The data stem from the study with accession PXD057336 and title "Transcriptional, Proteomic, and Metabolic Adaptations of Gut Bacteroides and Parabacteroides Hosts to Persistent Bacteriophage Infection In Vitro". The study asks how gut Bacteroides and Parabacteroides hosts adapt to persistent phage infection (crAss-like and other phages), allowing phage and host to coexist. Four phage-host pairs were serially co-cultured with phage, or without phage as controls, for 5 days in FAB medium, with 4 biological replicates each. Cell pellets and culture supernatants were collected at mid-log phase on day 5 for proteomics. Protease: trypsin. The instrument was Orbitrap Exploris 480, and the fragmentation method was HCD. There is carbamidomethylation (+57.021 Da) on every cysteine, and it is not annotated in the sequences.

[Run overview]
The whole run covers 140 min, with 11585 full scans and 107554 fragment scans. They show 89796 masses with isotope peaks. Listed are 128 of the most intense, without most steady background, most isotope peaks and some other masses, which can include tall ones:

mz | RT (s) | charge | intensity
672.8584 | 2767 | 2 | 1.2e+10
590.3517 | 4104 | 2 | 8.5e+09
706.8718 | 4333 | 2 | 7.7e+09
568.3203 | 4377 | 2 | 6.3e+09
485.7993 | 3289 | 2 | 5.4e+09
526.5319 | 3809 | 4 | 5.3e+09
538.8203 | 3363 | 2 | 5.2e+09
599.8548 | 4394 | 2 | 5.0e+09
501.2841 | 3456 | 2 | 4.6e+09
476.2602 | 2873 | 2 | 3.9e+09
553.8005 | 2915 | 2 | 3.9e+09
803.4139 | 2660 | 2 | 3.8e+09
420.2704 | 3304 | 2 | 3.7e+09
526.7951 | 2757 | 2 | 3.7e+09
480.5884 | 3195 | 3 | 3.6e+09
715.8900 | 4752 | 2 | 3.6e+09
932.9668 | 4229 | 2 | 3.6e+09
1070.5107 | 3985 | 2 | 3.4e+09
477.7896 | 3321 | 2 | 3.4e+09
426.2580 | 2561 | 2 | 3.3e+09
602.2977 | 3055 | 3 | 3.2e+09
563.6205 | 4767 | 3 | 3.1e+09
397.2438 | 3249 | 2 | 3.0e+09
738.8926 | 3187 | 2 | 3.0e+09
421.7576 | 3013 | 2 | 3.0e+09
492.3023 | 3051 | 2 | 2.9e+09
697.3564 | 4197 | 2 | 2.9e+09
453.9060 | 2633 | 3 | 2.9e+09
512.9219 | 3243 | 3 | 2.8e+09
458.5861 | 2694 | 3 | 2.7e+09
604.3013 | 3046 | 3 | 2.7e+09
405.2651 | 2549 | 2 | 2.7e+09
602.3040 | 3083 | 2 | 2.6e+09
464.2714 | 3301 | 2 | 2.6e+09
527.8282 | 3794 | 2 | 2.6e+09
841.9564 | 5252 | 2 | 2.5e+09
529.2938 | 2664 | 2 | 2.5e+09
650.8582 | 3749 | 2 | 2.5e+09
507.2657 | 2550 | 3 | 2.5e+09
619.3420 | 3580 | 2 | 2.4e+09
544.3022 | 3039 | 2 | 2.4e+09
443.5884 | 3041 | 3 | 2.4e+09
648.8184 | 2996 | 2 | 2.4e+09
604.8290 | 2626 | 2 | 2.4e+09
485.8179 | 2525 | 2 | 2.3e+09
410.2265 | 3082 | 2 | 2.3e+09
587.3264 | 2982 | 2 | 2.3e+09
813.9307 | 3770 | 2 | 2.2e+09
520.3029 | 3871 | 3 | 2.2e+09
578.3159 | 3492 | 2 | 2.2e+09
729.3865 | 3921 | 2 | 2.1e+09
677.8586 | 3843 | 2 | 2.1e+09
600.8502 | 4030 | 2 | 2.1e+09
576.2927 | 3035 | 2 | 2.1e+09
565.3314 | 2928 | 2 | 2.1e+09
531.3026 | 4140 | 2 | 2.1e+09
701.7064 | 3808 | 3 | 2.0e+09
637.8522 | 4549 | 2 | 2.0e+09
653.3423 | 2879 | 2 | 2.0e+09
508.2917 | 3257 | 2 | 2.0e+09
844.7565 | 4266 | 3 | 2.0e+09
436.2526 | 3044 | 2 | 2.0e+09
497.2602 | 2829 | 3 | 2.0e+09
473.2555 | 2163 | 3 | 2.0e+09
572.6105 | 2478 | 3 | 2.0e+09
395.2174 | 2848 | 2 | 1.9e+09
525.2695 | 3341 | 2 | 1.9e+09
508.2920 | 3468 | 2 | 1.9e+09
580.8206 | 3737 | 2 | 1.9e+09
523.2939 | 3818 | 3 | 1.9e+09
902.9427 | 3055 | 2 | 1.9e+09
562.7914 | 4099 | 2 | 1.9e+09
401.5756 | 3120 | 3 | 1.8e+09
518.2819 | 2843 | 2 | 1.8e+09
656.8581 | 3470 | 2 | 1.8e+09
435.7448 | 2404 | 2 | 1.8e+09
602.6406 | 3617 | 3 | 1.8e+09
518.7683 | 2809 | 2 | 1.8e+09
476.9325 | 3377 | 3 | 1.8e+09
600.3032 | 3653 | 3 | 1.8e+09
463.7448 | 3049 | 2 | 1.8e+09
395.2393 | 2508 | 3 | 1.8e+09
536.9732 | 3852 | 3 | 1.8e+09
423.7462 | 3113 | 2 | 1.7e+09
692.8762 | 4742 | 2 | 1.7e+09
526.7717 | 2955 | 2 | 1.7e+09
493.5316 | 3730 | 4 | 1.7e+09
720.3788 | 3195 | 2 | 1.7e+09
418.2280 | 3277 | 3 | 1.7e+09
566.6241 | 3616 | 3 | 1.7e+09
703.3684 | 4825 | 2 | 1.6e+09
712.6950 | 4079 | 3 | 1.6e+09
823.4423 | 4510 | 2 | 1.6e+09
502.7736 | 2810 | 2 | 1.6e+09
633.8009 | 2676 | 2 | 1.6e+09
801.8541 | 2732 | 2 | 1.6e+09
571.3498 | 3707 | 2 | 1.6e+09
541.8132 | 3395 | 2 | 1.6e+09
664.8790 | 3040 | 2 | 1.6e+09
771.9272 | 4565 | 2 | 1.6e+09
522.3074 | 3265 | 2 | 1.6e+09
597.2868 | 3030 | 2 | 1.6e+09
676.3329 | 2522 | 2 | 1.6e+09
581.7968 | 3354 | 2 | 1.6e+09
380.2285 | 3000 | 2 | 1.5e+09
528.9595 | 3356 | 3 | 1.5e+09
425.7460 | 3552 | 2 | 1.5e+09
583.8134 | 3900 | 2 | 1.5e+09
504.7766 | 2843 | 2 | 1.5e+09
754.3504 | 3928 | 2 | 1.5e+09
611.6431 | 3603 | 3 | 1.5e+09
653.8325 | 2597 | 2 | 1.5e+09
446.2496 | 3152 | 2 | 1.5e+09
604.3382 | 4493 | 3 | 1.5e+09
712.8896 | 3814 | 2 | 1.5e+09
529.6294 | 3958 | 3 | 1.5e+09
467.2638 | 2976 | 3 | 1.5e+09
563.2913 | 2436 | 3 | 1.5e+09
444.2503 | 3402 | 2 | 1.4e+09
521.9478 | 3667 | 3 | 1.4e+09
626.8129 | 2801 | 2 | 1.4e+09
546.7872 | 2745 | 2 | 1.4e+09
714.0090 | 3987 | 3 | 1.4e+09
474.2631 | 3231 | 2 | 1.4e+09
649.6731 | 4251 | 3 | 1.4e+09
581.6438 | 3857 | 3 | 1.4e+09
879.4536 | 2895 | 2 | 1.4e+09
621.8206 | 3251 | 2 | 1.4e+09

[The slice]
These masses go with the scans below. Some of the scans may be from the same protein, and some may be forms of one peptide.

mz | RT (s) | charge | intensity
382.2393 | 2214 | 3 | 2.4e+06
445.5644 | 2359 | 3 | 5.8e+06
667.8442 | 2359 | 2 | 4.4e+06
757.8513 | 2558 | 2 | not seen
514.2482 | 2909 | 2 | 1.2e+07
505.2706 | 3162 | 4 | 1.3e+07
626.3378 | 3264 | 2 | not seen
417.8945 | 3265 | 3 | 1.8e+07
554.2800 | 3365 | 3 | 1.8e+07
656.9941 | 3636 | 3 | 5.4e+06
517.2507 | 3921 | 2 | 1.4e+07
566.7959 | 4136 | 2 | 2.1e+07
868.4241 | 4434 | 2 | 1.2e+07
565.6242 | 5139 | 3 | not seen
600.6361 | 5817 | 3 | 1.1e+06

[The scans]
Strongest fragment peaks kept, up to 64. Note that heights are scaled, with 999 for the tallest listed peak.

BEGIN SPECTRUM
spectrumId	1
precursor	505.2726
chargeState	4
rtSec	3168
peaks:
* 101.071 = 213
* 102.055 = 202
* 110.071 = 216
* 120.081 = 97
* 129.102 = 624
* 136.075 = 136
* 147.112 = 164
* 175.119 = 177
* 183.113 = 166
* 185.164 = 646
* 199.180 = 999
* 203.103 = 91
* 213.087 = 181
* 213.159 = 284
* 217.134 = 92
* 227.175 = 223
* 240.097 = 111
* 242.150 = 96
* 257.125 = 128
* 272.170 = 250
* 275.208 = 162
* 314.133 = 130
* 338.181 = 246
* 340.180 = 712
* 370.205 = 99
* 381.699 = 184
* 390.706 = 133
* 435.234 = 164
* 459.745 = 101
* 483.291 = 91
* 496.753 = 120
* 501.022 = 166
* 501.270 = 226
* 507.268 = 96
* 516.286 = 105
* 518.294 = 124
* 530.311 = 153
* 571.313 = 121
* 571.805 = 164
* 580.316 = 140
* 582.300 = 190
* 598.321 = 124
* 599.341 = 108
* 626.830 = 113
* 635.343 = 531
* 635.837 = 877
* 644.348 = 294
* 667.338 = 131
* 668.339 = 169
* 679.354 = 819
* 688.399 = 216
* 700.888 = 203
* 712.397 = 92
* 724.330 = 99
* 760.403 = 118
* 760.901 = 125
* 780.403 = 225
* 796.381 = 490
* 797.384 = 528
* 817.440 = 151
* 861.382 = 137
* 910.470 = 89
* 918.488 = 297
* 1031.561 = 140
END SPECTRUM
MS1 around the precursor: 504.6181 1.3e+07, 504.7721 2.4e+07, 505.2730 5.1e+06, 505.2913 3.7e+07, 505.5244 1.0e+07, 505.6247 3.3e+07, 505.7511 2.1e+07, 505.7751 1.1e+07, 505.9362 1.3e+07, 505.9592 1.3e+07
Top hit: TTPTIQPKVTGNTPN(-nh3)VNPR - 20%; TTPTIQPKVTGNTPNVN(-nh3)PR - 20%; none of these - 60%
Localization is not certain.
From: DUF4831 family protein (HMPREF2531_04092, A0A139KXW8, Bacteroides intestinalis), if the peptide is right
Peak assignments, taking the likeliest candidate: 175.119 -> y1, 272.170 -> y2, 582.300 -> y5, 679.354 -> y6, 340.180 -> y6²⁺, 780.403 -> y7, 390.706 -> y7²⁺, 203.103 -> b2, 381.699 -> y7-H2O²⁺, 101.071 -> imm(Q)

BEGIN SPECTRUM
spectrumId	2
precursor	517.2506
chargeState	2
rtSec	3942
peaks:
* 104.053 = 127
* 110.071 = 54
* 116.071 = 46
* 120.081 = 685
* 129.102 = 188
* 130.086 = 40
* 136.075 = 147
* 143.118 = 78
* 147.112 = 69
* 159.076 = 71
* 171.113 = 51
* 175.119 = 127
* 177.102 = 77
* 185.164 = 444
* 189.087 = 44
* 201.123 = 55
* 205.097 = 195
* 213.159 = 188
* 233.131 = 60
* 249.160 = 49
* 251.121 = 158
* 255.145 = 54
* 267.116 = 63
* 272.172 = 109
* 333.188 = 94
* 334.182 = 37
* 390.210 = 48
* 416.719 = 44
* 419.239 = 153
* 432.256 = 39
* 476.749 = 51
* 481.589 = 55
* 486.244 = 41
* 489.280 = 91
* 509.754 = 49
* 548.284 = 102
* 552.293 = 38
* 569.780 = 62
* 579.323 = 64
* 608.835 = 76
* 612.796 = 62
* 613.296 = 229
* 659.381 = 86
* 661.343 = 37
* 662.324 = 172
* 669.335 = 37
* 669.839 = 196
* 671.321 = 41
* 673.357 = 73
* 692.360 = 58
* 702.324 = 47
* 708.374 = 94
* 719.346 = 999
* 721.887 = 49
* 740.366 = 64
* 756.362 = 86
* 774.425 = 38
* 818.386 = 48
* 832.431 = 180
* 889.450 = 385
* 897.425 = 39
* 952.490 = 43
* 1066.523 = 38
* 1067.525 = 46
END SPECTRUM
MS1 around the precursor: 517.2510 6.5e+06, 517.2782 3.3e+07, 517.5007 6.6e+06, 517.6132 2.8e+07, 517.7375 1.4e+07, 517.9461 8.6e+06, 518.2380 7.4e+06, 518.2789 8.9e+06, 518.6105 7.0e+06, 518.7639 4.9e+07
Top hit: unidentified

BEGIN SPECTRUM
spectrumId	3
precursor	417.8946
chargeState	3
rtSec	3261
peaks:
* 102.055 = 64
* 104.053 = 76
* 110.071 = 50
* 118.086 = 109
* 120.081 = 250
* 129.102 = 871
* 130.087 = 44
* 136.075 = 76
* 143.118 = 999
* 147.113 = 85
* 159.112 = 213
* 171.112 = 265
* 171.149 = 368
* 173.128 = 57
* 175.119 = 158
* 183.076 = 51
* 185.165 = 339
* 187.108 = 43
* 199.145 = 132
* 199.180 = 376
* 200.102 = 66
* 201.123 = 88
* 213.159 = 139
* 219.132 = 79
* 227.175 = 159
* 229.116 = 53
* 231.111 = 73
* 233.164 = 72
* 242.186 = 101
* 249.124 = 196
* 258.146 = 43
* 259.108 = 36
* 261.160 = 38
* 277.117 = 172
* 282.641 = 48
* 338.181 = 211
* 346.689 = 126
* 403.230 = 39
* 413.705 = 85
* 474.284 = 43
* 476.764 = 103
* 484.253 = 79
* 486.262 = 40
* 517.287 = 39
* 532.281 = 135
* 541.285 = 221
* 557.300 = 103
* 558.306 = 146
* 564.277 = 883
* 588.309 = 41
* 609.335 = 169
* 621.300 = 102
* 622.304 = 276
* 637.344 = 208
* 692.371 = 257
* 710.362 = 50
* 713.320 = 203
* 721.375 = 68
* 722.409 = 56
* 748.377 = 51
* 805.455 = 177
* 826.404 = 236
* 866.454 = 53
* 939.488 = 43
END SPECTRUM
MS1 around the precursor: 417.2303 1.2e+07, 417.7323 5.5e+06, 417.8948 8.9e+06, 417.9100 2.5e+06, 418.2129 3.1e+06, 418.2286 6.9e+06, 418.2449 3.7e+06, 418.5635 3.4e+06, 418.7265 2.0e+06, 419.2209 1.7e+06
Top hit: AVEFLKPEYR - 99%
From: Helicase (DW075_01160, A0A415G1F4, Bacteroides xylanisolvens)
Peak assignments: 175.119 -> y1, 338.181 -> y2, 564.277 -> y4, 282.641 -> y4²⁺, 692.371 -> y5, 346.689 -> y5²⁺, 805.455 -> y6, 403.230 -> y6²⁺, 476.764 -> y7²⁺, 541.285 -> y8²⁺, 171.112 -> b2, 532.281 -> y8-H2O²⁺, 143.118 -> a2, 102.055 -> imm(E), 120.081 -> imm(F), 136.075 -> imm(Y)

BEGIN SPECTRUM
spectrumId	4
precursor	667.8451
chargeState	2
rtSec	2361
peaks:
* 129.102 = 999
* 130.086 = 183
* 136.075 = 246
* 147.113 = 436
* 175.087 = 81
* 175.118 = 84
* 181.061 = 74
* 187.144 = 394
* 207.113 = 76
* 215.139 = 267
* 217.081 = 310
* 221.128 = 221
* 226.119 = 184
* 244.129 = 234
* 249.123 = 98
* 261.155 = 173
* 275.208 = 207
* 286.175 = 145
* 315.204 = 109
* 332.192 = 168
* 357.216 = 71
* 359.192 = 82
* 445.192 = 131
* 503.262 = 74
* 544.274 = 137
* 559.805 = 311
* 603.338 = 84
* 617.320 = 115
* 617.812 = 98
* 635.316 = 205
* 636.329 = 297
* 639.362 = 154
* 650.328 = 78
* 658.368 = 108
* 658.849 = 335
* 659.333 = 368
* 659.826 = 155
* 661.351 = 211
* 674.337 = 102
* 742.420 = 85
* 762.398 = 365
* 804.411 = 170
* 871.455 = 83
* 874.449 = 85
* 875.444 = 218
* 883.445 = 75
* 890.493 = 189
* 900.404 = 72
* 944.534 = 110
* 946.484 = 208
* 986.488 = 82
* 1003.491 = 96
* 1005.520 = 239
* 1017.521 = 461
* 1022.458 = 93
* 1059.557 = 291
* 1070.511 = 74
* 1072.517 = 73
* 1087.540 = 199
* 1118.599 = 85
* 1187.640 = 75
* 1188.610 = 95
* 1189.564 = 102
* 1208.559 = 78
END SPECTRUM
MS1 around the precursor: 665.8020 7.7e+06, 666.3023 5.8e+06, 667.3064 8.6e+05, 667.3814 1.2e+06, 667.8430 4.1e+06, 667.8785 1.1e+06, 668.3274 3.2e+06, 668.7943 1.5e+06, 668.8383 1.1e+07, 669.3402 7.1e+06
Top hit: TDLDKTSLEANK - 99%
From: Helicase (DW075_01160, A0A415G1F4, Bacteroides xylanisolvens)
Peak assignments: 147.113 -> y1, 261.155 -> y2, 332.192 -> y3, 661.351 -> y6, 762.398 -> y7, 890.493 -> y8, 1005.520 -> y9, 503.262 -> y9²⁺, 1118.599 -> y10, 559.805 -> y10²⁺, 617.320 -> y11²⁺, 217.081 -> b2, 445.192 -> b4, 674.337 -> b6, 874.449 -> b8, 1003.491 -> b9, 129.102 -> y1-H2O, 130.086 -> y1-NH3, 244.129 -> y2-NH3, 659.333 -> parent-NH3²⁺, 357.216 -> internal LDK

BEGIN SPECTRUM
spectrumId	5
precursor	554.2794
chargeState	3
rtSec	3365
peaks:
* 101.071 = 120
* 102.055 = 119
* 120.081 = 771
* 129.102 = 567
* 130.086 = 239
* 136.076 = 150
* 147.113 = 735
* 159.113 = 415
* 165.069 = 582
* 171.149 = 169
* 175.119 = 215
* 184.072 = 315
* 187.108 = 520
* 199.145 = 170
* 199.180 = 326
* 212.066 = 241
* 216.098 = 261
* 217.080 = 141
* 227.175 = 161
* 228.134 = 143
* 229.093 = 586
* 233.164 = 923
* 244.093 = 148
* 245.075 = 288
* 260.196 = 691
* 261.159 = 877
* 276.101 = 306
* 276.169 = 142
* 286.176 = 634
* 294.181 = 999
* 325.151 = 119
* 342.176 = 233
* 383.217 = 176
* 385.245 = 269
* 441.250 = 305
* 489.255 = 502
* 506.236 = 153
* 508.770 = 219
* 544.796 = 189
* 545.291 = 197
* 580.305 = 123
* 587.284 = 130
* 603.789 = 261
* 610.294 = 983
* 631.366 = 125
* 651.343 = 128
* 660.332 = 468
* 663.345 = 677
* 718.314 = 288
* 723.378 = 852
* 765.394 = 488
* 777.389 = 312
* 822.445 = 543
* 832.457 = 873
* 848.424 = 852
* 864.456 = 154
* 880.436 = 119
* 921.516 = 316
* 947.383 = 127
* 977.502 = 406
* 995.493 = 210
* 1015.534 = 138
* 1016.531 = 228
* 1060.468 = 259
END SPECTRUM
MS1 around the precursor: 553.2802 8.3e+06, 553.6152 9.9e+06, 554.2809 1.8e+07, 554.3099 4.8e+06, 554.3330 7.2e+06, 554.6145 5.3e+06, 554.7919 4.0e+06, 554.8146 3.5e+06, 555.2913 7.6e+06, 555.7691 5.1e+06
Top hit: NNILNDPDYRADIK - 99%
From: Helicase (DW075_01160, A0A415G1F4, Bacteroides xylanisolvens)
Peak assignments: 147.113 -> y1, 260.196 -> y2, 383.217 -> y6²⁺, 977.502 -> y8, 489.255 -> y8²⁺, 603.789 -> y10²⁺, 660.332 -> y11²⁺, 229.093 -> b2, 342.176 -> b3, 129.102 -> y1-H2O, 130.086 -> y1-NH3, 212.066 -> b2-NH3, 325.151 -> b3-NH3, 506.236 -> internal DYRA, 718.314 -> internal PDYRAD, 136.076 -> imm(Y)
Apparently also in the isolation window: SVVVLGSGAYR, 2+, precursor 554.31. Ions: 175.119 -> y1, 187.108 -> b2, 286.176 -> b3, 385.245 -> b4, 610.294 -> y6, 723.378 -> y7, 822.445 -> y8, 921.516 -> y9

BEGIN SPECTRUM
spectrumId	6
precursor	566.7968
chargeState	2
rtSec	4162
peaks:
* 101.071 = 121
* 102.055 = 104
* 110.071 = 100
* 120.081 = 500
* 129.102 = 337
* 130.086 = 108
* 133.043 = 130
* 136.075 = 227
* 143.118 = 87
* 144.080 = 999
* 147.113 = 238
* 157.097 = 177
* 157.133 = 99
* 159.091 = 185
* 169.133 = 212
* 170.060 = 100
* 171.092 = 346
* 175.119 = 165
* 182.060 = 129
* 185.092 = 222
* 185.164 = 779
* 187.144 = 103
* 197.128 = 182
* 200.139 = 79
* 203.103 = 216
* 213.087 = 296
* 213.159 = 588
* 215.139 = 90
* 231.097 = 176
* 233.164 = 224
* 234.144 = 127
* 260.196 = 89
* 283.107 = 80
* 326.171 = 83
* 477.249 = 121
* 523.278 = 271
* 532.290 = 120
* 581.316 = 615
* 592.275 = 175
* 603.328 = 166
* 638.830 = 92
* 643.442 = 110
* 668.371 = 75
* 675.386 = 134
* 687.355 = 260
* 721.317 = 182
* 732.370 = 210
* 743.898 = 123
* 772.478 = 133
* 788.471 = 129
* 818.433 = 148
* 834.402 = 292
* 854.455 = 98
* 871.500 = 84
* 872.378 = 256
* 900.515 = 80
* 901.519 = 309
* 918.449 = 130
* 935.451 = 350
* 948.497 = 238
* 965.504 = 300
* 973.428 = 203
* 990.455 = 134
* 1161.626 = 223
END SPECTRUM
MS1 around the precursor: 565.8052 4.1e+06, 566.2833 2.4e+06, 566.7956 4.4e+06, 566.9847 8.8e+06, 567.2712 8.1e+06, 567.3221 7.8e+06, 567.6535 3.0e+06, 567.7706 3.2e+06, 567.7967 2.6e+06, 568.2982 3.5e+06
Top hit: SPCINMGLLK - 90%
From: Helicase (DW075_01160, A0A415G1F4, Bacteroides xylanisolvens)
Peak assignments: 147.113 -> y1, 260.196 -> y2, 675.386 -> y6, 788.471 -> y7, 948.497 -> y8, 523.278 -> y9²⁺, 185.092 -> b2, 129.102 -> y1-H2O, 130.086 -> y1-NH3, 157.097 -> a2, 133.043 -> imm(C(cam))

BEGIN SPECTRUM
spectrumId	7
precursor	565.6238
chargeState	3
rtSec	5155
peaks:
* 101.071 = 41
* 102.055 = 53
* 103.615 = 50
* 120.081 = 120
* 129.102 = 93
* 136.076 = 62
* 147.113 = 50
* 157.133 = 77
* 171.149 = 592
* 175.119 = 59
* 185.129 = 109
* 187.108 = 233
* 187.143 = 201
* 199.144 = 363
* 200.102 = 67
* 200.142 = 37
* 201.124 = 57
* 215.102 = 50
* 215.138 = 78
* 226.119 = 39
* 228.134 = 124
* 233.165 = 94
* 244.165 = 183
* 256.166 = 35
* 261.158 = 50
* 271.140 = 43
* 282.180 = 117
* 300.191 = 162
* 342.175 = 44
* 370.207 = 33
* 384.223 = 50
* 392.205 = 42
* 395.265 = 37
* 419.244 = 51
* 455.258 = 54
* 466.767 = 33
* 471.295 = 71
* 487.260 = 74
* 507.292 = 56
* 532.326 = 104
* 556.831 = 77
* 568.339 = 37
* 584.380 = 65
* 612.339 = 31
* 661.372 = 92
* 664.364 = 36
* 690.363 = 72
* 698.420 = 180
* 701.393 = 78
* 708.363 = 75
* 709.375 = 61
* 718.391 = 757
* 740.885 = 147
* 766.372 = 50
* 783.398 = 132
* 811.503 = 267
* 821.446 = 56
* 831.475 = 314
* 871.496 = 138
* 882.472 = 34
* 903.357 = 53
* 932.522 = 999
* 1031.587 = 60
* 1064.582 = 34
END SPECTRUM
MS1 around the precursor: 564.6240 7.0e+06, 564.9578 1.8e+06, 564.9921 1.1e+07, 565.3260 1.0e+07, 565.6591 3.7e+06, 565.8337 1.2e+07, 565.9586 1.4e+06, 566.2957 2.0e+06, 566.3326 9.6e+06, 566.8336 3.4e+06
Top hit: DVTSEVDKIYEQIR - 90%
From: Helicase (DW075_01160, A0A415G1F4, Bacteroides xylanisolvens)
Peak assignments: 175.119 -> y1, 708.363 -> y5, 821.446 -> y6, 1064.582 -> y8, 690.363 -> y11²⁺, 740.885 -> y12²⁺, 215.102 -> b2, 932.522 -> y7-NH3, 466.767 -> y7-NH3²⁺, 187.108 -> a2, 101.071 -> imm(Q), 102.055 -> imm(E), 136.076 -> imm(Y)
Apparently also in the isolation window: IAAQVENGVLNINLPK, 3+, precursor 564.99. Ions: 147.113 -> y1, 185.129 -> b2, 244.165 -> y2, 256.166 -> b3, 384.223 -> b4, 471.295 -> y4, 584.380 -> y5, 612.339 -> b6, 698.420 -> y6, 783.398 -> b8, 811.503 -> y7, 882.472 -> b9

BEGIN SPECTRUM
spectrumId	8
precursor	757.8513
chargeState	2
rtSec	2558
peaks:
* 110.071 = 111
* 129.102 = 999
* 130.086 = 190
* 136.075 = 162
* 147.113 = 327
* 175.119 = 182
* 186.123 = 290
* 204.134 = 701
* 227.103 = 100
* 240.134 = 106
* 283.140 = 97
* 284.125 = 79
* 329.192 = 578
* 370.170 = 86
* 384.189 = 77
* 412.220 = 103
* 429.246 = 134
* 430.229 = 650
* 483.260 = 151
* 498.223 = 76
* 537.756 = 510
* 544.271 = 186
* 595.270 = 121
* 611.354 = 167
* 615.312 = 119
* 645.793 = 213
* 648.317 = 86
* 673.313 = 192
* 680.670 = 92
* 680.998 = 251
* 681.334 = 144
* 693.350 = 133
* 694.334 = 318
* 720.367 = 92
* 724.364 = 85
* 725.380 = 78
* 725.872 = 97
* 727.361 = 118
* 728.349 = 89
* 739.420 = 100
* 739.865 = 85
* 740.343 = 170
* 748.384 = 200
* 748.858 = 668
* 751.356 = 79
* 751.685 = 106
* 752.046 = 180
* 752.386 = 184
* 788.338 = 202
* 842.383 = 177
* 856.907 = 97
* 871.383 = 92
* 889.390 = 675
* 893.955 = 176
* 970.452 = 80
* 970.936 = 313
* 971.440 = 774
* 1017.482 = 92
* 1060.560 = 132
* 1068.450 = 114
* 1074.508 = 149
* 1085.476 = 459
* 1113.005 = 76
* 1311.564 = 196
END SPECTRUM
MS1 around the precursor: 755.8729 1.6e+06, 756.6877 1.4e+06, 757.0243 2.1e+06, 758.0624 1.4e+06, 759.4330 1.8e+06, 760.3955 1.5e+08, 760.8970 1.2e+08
Top hit: (pyro)-QLTDGKTDENPEGK - 99%
From: Helicase (DW075_01160, A0A415G1F4, Bacteroides xylanisolvens)
Peak assignments: 147.113 -> y1, 204.134 -> y2, 430.229 -> y4, 544.271 -> y5, 673.313 -> y6, 788.338 -> y7, 889.390 -> y8, 1017.482 -> y9, 1074.508 -> y10, 537.756 -> y10²⁺, 595.270 -> y11²⁺, 645.793 -> y12²⁺, 498.223 -> b5, 727.361 -> b7, 842.383 -> b8, 1085.476 -> b10, 1311.564 -> b12, 129.102 -> y1-H2O, 130.086 -> y1-NH3, 186.123 -> y2-H2O, 412.220 -> y4-H2O, 871.383 -> y8-H2O, 1068.450 -> b10-NH3, 227.103 -> internal PE, 284.125 -> internal PEG

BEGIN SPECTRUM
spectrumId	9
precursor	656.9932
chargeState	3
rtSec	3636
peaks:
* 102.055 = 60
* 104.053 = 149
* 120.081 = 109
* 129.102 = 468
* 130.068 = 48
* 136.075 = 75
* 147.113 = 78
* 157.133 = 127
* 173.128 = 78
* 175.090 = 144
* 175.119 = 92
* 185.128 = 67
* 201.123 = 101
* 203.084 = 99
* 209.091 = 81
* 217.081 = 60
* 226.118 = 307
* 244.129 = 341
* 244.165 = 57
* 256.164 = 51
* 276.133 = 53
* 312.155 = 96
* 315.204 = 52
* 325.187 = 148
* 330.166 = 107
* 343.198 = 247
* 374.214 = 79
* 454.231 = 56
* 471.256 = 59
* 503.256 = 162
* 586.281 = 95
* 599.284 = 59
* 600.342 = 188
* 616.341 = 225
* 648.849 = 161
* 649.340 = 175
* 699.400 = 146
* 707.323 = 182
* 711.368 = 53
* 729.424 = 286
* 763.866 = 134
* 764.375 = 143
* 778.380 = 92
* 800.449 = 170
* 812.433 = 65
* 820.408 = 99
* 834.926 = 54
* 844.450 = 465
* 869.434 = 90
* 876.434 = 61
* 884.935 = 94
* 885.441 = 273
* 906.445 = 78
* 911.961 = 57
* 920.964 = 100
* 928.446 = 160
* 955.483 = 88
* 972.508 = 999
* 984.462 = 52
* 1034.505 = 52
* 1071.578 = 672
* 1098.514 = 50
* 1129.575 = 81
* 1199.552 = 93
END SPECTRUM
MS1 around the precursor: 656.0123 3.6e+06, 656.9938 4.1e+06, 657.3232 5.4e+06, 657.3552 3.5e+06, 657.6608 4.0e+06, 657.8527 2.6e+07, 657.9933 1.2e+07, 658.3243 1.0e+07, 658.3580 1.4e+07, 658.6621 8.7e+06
Top hit: ISELLSEYQTMNKEQR - 99%
From: Helicase (DW075_01160, A0A415G1F4, Bacteroides xylanisolvens)
Peak assignments: 175.119 -> y1, 906.445 -> y7, 1034.505 -> y8, 599.284 -> y9²⁺, 707.323 -> y11²⁺, 763.866 -> y12²⁺, 820.408 -> y13²⁺, 884.935 -> y14²⁺, 928.446 -> y15²⁺, 201.123 -> b2, 330.166 -> b3, 312.155 -> b3-H2O, 173.128 -> a2, 102.055 -> imm(E), 104.053 -> imm(M), 136.075 -> imm(Y), 764.375 -> y12²⁺ 13C
Apparently also in the isolation window: DKVQDLLEQAR, 2+, precursor 657.85. Ions: 244.129 -> b2, 343.198 -> b3, 374.214 -> y3, 471.256 -> b4, 503.256 -> y4, 586.281 -> b5, 616.341 -> y5, 729.424 -> y6, 844.450 -> y7, 972.508 -> y8, 1071.578 -> y9

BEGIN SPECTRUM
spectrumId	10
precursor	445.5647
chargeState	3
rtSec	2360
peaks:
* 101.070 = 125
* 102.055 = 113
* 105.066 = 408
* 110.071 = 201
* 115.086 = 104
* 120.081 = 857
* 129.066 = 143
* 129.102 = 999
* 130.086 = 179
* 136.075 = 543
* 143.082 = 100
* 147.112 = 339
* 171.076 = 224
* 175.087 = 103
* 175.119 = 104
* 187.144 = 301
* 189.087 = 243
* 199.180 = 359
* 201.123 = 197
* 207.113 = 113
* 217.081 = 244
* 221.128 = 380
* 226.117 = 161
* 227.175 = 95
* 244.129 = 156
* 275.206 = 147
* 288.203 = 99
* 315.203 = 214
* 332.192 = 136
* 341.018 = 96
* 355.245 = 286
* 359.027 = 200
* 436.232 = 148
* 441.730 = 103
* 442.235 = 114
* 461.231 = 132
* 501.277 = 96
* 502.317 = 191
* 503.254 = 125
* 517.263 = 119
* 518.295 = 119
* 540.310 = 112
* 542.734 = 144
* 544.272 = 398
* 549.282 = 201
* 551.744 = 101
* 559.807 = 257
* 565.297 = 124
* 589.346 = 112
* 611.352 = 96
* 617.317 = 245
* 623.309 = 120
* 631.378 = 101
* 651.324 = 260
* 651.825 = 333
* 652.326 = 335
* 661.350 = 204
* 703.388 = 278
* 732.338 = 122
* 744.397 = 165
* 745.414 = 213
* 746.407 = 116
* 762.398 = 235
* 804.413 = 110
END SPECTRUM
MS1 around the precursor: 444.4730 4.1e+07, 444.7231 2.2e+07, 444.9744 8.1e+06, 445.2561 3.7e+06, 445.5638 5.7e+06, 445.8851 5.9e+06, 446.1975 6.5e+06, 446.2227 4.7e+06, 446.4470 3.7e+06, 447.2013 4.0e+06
The same neutral mass as scan 4, in a different charge state and at about the same time. Recurring here: scan 4's b2, y1, y3, y6, y7, y10²⁺ and y11²⁺.
Top hit: TDLDKTSLEANK - 99%
From: Helicase (DW075_01160, A0A415G1F4, Bacteroides xylanisolvens)
Peak assignments: 147.112 -> y1, 332.192 -> y3, 461.231 -> y4, 661.350 -> y6, 762.398 -> y7, 559.807 -> y10²⁺, 617.317 -> y11²⁺, 217.081 -> b2, 129.102 -> y1-H2O, 130.086 -> y1-NH3, 244.129 -> y2-NH3, 189.087 -> a2, 102.055 -> imm(E)

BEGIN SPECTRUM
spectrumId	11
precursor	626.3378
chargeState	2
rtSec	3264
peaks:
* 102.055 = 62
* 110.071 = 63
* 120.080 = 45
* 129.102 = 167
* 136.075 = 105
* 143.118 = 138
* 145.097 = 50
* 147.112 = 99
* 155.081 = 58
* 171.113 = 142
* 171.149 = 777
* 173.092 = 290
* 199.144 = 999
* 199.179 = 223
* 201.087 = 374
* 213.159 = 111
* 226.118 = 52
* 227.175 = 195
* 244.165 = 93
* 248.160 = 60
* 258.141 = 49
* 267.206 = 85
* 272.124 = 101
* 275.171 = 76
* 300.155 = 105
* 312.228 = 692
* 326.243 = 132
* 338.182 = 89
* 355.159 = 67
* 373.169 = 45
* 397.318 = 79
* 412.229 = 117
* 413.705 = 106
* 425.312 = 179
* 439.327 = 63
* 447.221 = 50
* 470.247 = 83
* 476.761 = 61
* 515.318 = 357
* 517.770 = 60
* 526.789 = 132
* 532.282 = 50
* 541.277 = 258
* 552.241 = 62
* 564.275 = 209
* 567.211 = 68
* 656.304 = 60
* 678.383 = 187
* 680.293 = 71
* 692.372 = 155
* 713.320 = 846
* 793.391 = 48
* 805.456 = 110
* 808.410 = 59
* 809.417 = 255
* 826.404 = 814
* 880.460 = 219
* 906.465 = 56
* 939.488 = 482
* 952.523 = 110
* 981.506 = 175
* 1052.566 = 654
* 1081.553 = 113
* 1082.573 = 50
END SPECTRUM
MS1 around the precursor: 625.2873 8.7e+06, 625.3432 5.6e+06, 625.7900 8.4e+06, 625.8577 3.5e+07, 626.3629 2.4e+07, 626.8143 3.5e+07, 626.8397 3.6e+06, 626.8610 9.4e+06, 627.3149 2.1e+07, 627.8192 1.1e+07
The same neutral mass as scan 3, at another charge and at about the same time. The peaks in common include that scan's b2, y2, y4, y5, y6 and y7²⁺.
Top hit: AVEFLKPEYR - 90%
From: Helicase (DW075_01160, A0A415G1F4, Bacteroides xylanisolvens)
Peak assignments: 338.182 -> y2, 564.275 -> y4, 692.372 -> y5, 805.456 -> y6, 952.523 -> y7, 476.761 -> y7²⁺, 1081.553 -> y8, 171.113 -> b2, 300.155 -> b3, 447.221 -> b4, 532.282 -> y8-H2O²⁺, 143.118 -> a2, 102.055 -> imm(E), 120.080 -> imm(F), 136.075 -> imm(Y)
Apparently also in the isolation window: VVLLLGDEHQK, 2+, precursor 625.86. Ions: 147.112 -> y1, 199.144 -> b2, 275.171 -> y2, 312.228 -> b3, 412.229 -> y3, 425.312 -> b4, 713.320 -> y6, 826.404 -> y7, 939.488 -> y8, 1052.566 -> y9

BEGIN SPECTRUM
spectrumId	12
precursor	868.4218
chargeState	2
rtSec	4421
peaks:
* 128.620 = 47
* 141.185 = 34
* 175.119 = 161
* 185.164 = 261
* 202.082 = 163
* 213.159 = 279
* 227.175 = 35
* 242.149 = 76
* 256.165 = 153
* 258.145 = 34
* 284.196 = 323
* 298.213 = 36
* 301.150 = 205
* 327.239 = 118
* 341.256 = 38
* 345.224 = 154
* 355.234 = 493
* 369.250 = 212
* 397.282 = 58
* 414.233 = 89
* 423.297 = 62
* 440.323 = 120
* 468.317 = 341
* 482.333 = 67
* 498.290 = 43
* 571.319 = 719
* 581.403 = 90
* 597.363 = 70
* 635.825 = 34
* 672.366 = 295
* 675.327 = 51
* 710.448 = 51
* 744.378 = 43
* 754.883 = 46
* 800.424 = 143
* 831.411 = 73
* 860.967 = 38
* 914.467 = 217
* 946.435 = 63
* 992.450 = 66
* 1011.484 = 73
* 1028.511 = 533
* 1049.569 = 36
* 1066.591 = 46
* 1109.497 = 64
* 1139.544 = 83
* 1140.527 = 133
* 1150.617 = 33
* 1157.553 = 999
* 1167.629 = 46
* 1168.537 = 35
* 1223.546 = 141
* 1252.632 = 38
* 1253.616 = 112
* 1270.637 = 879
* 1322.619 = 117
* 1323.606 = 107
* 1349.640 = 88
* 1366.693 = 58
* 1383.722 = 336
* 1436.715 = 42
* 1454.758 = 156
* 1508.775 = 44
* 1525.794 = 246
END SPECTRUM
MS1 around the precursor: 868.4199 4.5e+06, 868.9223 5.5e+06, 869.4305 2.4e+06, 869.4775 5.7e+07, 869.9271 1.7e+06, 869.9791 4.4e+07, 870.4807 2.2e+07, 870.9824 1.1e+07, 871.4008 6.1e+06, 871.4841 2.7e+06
Top hit: SNVIVNYDSPWNATR - 90%
From: Helicase (DW075_01160, A0A415G1F4, Bacteroides xylanisolvens)
Peak assignments: 175.119 -> y1, 744.378 -> y6, 831.411 -> y7, 946.435 -> y8, 1109.497 -> y9, 1223.546 -> y10, 1322.619 -> y11, 202.082 -> b2, 301.150 -> b3, 414.233 -> b4
Apparently also in the isolation window: SAVEPFISTEMSPANR, 2+, precursor 868.42. Ions: 258.145 -> b3, 675.327 -> y6, 992.450 -> y9, 1349.640 -> y12

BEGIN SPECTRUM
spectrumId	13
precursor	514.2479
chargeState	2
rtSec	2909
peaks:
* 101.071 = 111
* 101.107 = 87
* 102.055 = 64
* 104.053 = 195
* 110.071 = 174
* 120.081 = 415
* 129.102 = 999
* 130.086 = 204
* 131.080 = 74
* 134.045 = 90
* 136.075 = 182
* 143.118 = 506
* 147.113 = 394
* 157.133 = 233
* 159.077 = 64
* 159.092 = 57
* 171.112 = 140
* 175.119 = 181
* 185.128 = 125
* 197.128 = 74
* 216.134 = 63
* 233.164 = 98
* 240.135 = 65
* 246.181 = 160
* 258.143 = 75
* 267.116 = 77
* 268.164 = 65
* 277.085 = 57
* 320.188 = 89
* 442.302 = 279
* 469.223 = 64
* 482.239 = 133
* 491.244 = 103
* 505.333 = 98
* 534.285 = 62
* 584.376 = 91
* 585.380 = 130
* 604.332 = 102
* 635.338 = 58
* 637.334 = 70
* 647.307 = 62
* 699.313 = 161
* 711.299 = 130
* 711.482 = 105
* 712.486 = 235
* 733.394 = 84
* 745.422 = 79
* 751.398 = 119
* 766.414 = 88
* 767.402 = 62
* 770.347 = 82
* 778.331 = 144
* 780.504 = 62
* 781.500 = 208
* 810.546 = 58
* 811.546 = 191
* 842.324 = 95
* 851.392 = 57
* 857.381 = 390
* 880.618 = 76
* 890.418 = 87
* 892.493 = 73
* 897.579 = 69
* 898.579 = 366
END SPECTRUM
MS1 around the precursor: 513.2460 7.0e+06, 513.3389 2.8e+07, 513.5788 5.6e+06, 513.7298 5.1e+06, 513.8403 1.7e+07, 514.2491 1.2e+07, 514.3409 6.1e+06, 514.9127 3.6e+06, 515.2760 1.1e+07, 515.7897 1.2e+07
Top hit: GISATEMYR - 99%
From: DUF3791 domain-containing protein (DWW10_25615, A0A412XP87, Bacteroides intestinalis)
Peak assignments: 175.119 -> y1, 469.223 -> y3, 699.313 -> y5, 770.347 -> y6, 857.381 -> y7, 171.112 -> b2, 258.143 -> b3, 240.135 -> b3-H2O, 143.118 -> a2, 102.055 -> imm(E), 104.053 -> imm(M), 136.075 -> imm(Y)
Apparently also in the isolation window: KSVGIVPVVK, 2+, precursor 513.34. Ions: 147.113 -> y1, 216.134 -> b2, 246.181 -> y2, 442.302 -> y4, 584.376 -> b6, 810.546 -> y8, 897.579 -> y9

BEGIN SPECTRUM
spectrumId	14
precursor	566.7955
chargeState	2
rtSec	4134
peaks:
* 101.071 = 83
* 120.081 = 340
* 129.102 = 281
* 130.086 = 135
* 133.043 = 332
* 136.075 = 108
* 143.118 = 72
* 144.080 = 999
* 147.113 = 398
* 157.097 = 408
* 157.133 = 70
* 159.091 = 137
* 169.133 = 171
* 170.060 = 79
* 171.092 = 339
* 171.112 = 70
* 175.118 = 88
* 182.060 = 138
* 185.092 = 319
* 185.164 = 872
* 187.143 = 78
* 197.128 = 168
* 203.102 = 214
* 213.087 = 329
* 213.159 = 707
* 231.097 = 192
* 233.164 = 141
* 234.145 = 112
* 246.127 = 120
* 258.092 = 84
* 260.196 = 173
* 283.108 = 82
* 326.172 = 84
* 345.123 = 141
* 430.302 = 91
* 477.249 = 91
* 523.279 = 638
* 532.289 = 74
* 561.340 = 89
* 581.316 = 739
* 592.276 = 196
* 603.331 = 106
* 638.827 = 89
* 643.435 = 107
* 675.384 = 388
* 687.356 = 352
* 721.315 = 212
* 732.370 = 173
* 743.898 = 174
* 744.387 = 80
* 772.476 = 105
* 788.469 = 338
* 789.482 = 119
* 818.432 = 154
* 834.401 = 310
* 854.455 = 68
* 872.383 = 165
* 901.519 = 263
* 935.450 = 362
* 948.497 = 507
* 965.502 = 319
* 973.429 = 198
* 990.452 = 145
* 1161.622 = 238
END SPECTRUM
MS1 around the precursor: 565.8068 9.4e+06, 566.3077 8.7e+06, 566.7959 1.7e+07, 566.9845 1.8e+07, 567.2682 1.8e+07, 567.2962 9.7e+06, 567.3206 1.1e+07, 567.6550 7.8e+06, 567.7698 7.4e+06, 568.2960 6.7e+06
Same precursor as scan 6 and at about the same time. Shared peaks include scan 6's b2, y1, y2, y6, y7, y8 and y9²⁺.
Top hit: SPCINMGLLK - 99%
From: Helicase (DW075_01160, A0A415G1F4, Bacteroides xylanisolvens)
Peak assignments: 147.113 -> y1, 260.196 -> y2, 430.302 -> y4, 561.340 -> y5, 675.384 -> y6, 788.469 -> y7, 948.497 -> y8, 523.279 -> y9²⁺, 185.092 -> b2, 345.123 -> b3, 129.102 -> y1-H2O, 130.086 -> y1-NH3, 157.097 -> a2, 133.043 -> imm(C(cam))

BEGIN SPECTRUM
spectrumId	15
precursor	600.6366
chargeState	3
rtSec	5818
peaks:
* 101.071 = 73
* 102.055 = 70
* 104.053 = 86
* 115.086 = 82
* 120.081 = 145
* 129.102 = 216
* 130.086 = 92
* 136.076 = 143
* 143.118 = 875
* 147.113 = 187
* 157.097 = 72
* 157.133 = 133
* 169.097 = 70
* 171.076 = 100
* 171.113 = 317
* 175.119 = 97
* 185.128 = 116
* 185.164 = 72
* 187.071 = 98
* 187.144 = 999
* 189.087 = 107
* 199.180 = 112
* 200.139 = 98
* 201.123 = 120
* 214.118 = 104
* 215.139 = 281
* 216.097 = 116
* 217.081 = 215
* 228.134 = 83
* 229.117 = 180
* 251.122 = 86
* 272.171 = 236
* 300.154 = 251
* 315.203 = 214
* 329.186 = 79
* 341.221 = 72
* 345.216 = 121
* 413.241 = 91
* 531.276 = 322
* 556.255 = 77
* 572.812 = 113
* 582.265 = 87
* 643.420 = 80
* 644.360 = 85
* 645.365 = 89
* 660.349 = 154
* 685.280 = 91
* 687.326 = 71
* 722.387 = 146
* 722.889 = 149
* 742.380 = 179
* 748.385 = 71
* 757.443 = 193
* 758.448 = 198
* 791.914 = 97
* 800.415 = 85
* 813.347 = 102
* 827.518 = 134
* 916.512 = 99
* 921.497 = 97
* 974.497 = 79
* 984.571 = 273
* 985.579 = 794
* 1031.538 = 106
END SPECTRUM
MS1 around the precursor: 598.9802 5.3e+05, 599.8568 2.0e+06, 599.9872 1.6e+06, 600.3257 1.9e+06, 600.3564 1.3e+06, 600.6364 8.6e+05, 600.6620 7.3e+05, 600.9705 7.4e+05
Top hit: QVINDYFM(ox)KLQQEK - 60%; TDVYENLHAAGVVDPAK with an M+1 precursor - 20%; none of these - 20%
Different peptides fit this precursor.
From: Peptidyl-prolyl cis-trans isomerase (mip, A0A174C1A1, Parabacteroides distasonis), if the peptide is right
Peak assignments, taking the likeliest candidate: 147.113 -> y1, 645.365 -> y5, 228.134 -> b2, 341.221 -> b3, 129.102 -> y1-H2O, 130.086 -> y1-NH3, 101.071 -> a1, 200.139 -> a2, 102.055 -> imm(E), 104.053 -> imm(M), 120.081 -> imm(F), 136.076 -> imm(Y)
Apparently also in the isolation window: TIGGIIIPDTAK, 2+, precursor 599.86. Ions: 215.139 -> b2, 531.276 -> y5, 644.360 -> y6, 757.443 -> y7, 984.571 -> y10

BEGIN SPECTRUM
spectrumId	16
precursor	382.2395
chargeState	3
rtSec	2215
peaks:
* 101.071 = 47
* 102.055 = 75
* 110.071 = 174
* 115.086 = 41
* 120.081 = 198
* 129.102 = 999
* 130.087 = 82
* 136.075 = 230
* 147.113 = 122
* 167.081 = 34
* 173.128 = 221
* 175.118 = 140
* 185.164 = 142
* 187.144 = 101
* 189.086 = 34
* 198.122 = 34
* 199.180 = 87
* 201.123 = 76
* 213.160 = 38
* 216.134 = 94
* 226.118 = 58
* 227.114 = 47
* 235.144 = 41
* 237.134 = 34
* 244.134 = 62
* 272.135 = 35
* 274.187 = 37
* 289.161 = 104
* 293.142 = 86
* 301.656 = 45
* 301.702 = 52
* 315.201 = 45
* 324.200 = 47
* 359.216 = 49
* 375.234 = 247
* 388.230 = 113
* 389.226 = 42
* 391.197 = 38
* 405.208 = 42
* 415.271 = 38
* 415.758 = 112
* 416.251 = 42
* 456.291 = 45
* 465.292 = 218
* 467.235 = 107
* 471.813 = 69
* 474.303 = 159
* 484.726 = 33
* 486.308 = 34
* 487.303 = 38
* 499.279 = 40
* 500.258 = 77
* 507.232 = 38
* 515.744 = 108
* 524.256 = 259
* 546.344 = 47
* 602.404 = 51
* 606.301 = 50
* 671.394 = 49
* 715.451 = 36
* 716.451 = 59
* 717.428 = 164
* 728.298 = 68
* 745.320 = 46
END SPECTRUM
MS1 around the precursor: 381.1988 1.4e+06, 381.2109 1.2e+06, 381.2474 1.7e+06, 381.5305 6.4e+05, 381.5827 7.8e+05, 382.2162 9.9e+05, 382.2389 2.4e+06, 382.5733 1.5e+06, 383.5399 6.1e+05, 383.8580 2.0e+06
Top hit: SKVIDKVTVR - 99%
From: Helicase (DW075_01160, A0A415G1F4, Bacteroides xylanisolvens)
Peak assignments: 175.118 -> y1, 274.187 -> y2, 375.234 -> y3, 474.303 -> y4, 301.702 -> y5²⁺, 717.428 -> y6, 359.216 -> y6²⁺, 415.758 -> y7²⁺, 465.292 -> y8²⁺, 216.134 -> b2, 315.201 -> b3, 456.291 -> y4-H2O, 198.122 -> b2-H2O

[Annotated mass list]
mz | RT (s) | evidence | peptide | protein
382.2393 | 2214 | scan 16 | SKVIDKVTVR | Helicase (A0A415G1F4)
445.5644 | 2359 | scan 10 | TDLDKTSLEANK | Helicase (A0A415G1F4)
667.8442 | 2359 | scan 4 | TDLDKTSLEANK | Helicase (A0A415G1F4)
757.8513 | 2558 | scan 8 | (pyro)-QLTDGKTDENPEGK | Helicase (A0A415G1F4)
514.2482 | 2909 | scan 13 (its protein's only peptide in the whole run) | GISATEMYR | DUF3791 domain-containing protein (A0A412XP87) (rests on one peptide)
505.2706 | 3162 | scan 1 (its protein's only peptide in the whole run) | TTPTIQPKVTGNTPN(-nh3)VNPR (only a guess) | DUF4831 family protein (A0A139KXW8), if the peptide is right (rests on one peptide)
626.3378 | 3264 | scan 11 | AVEFLKPEYR | Helicase (A0A415G1F4)
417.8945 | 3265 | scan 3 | AVEFLKPEYR | Helicase (A0A415G1F4)
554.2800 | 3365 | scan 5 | NNILNDPDYRADIK | Helicase (A0A415G1F4)
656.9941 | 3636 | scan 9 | ISELLSEYQTMNKEQR | Helicase (A0A415G1F4)
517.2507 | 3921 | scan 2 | unlabelled | -
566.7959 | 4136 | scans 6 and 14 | SPCINMGLLK | Helicase (A0A415G1F4)
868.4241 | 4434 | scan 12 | SNVIVNYDSPWNATR | Helicase (A0A415G1F4)
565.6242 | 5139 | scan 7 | DVTSEVDKIYEQIR | Helicase (A0A415G1F4)
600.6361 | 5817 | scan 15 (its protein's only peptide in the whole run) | QVINDYFM(ox)KLQQEK (uncertain) | mip, if the peptide is right (rests on one peptide)

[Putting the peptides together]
- Scans 3, 4, 5, 6, 7, 8, 9, 10, 11, 12, 14 and 16: 9 peptides of Helicase (DW075_01160, A0A415G1F4, Bacteroides xylanisolvens). These scans cover residues 379-388, 452-475, 479-492, 525-538, 547-556, 780-794, 991-1002 and 1064-1079 of its 1097 residues.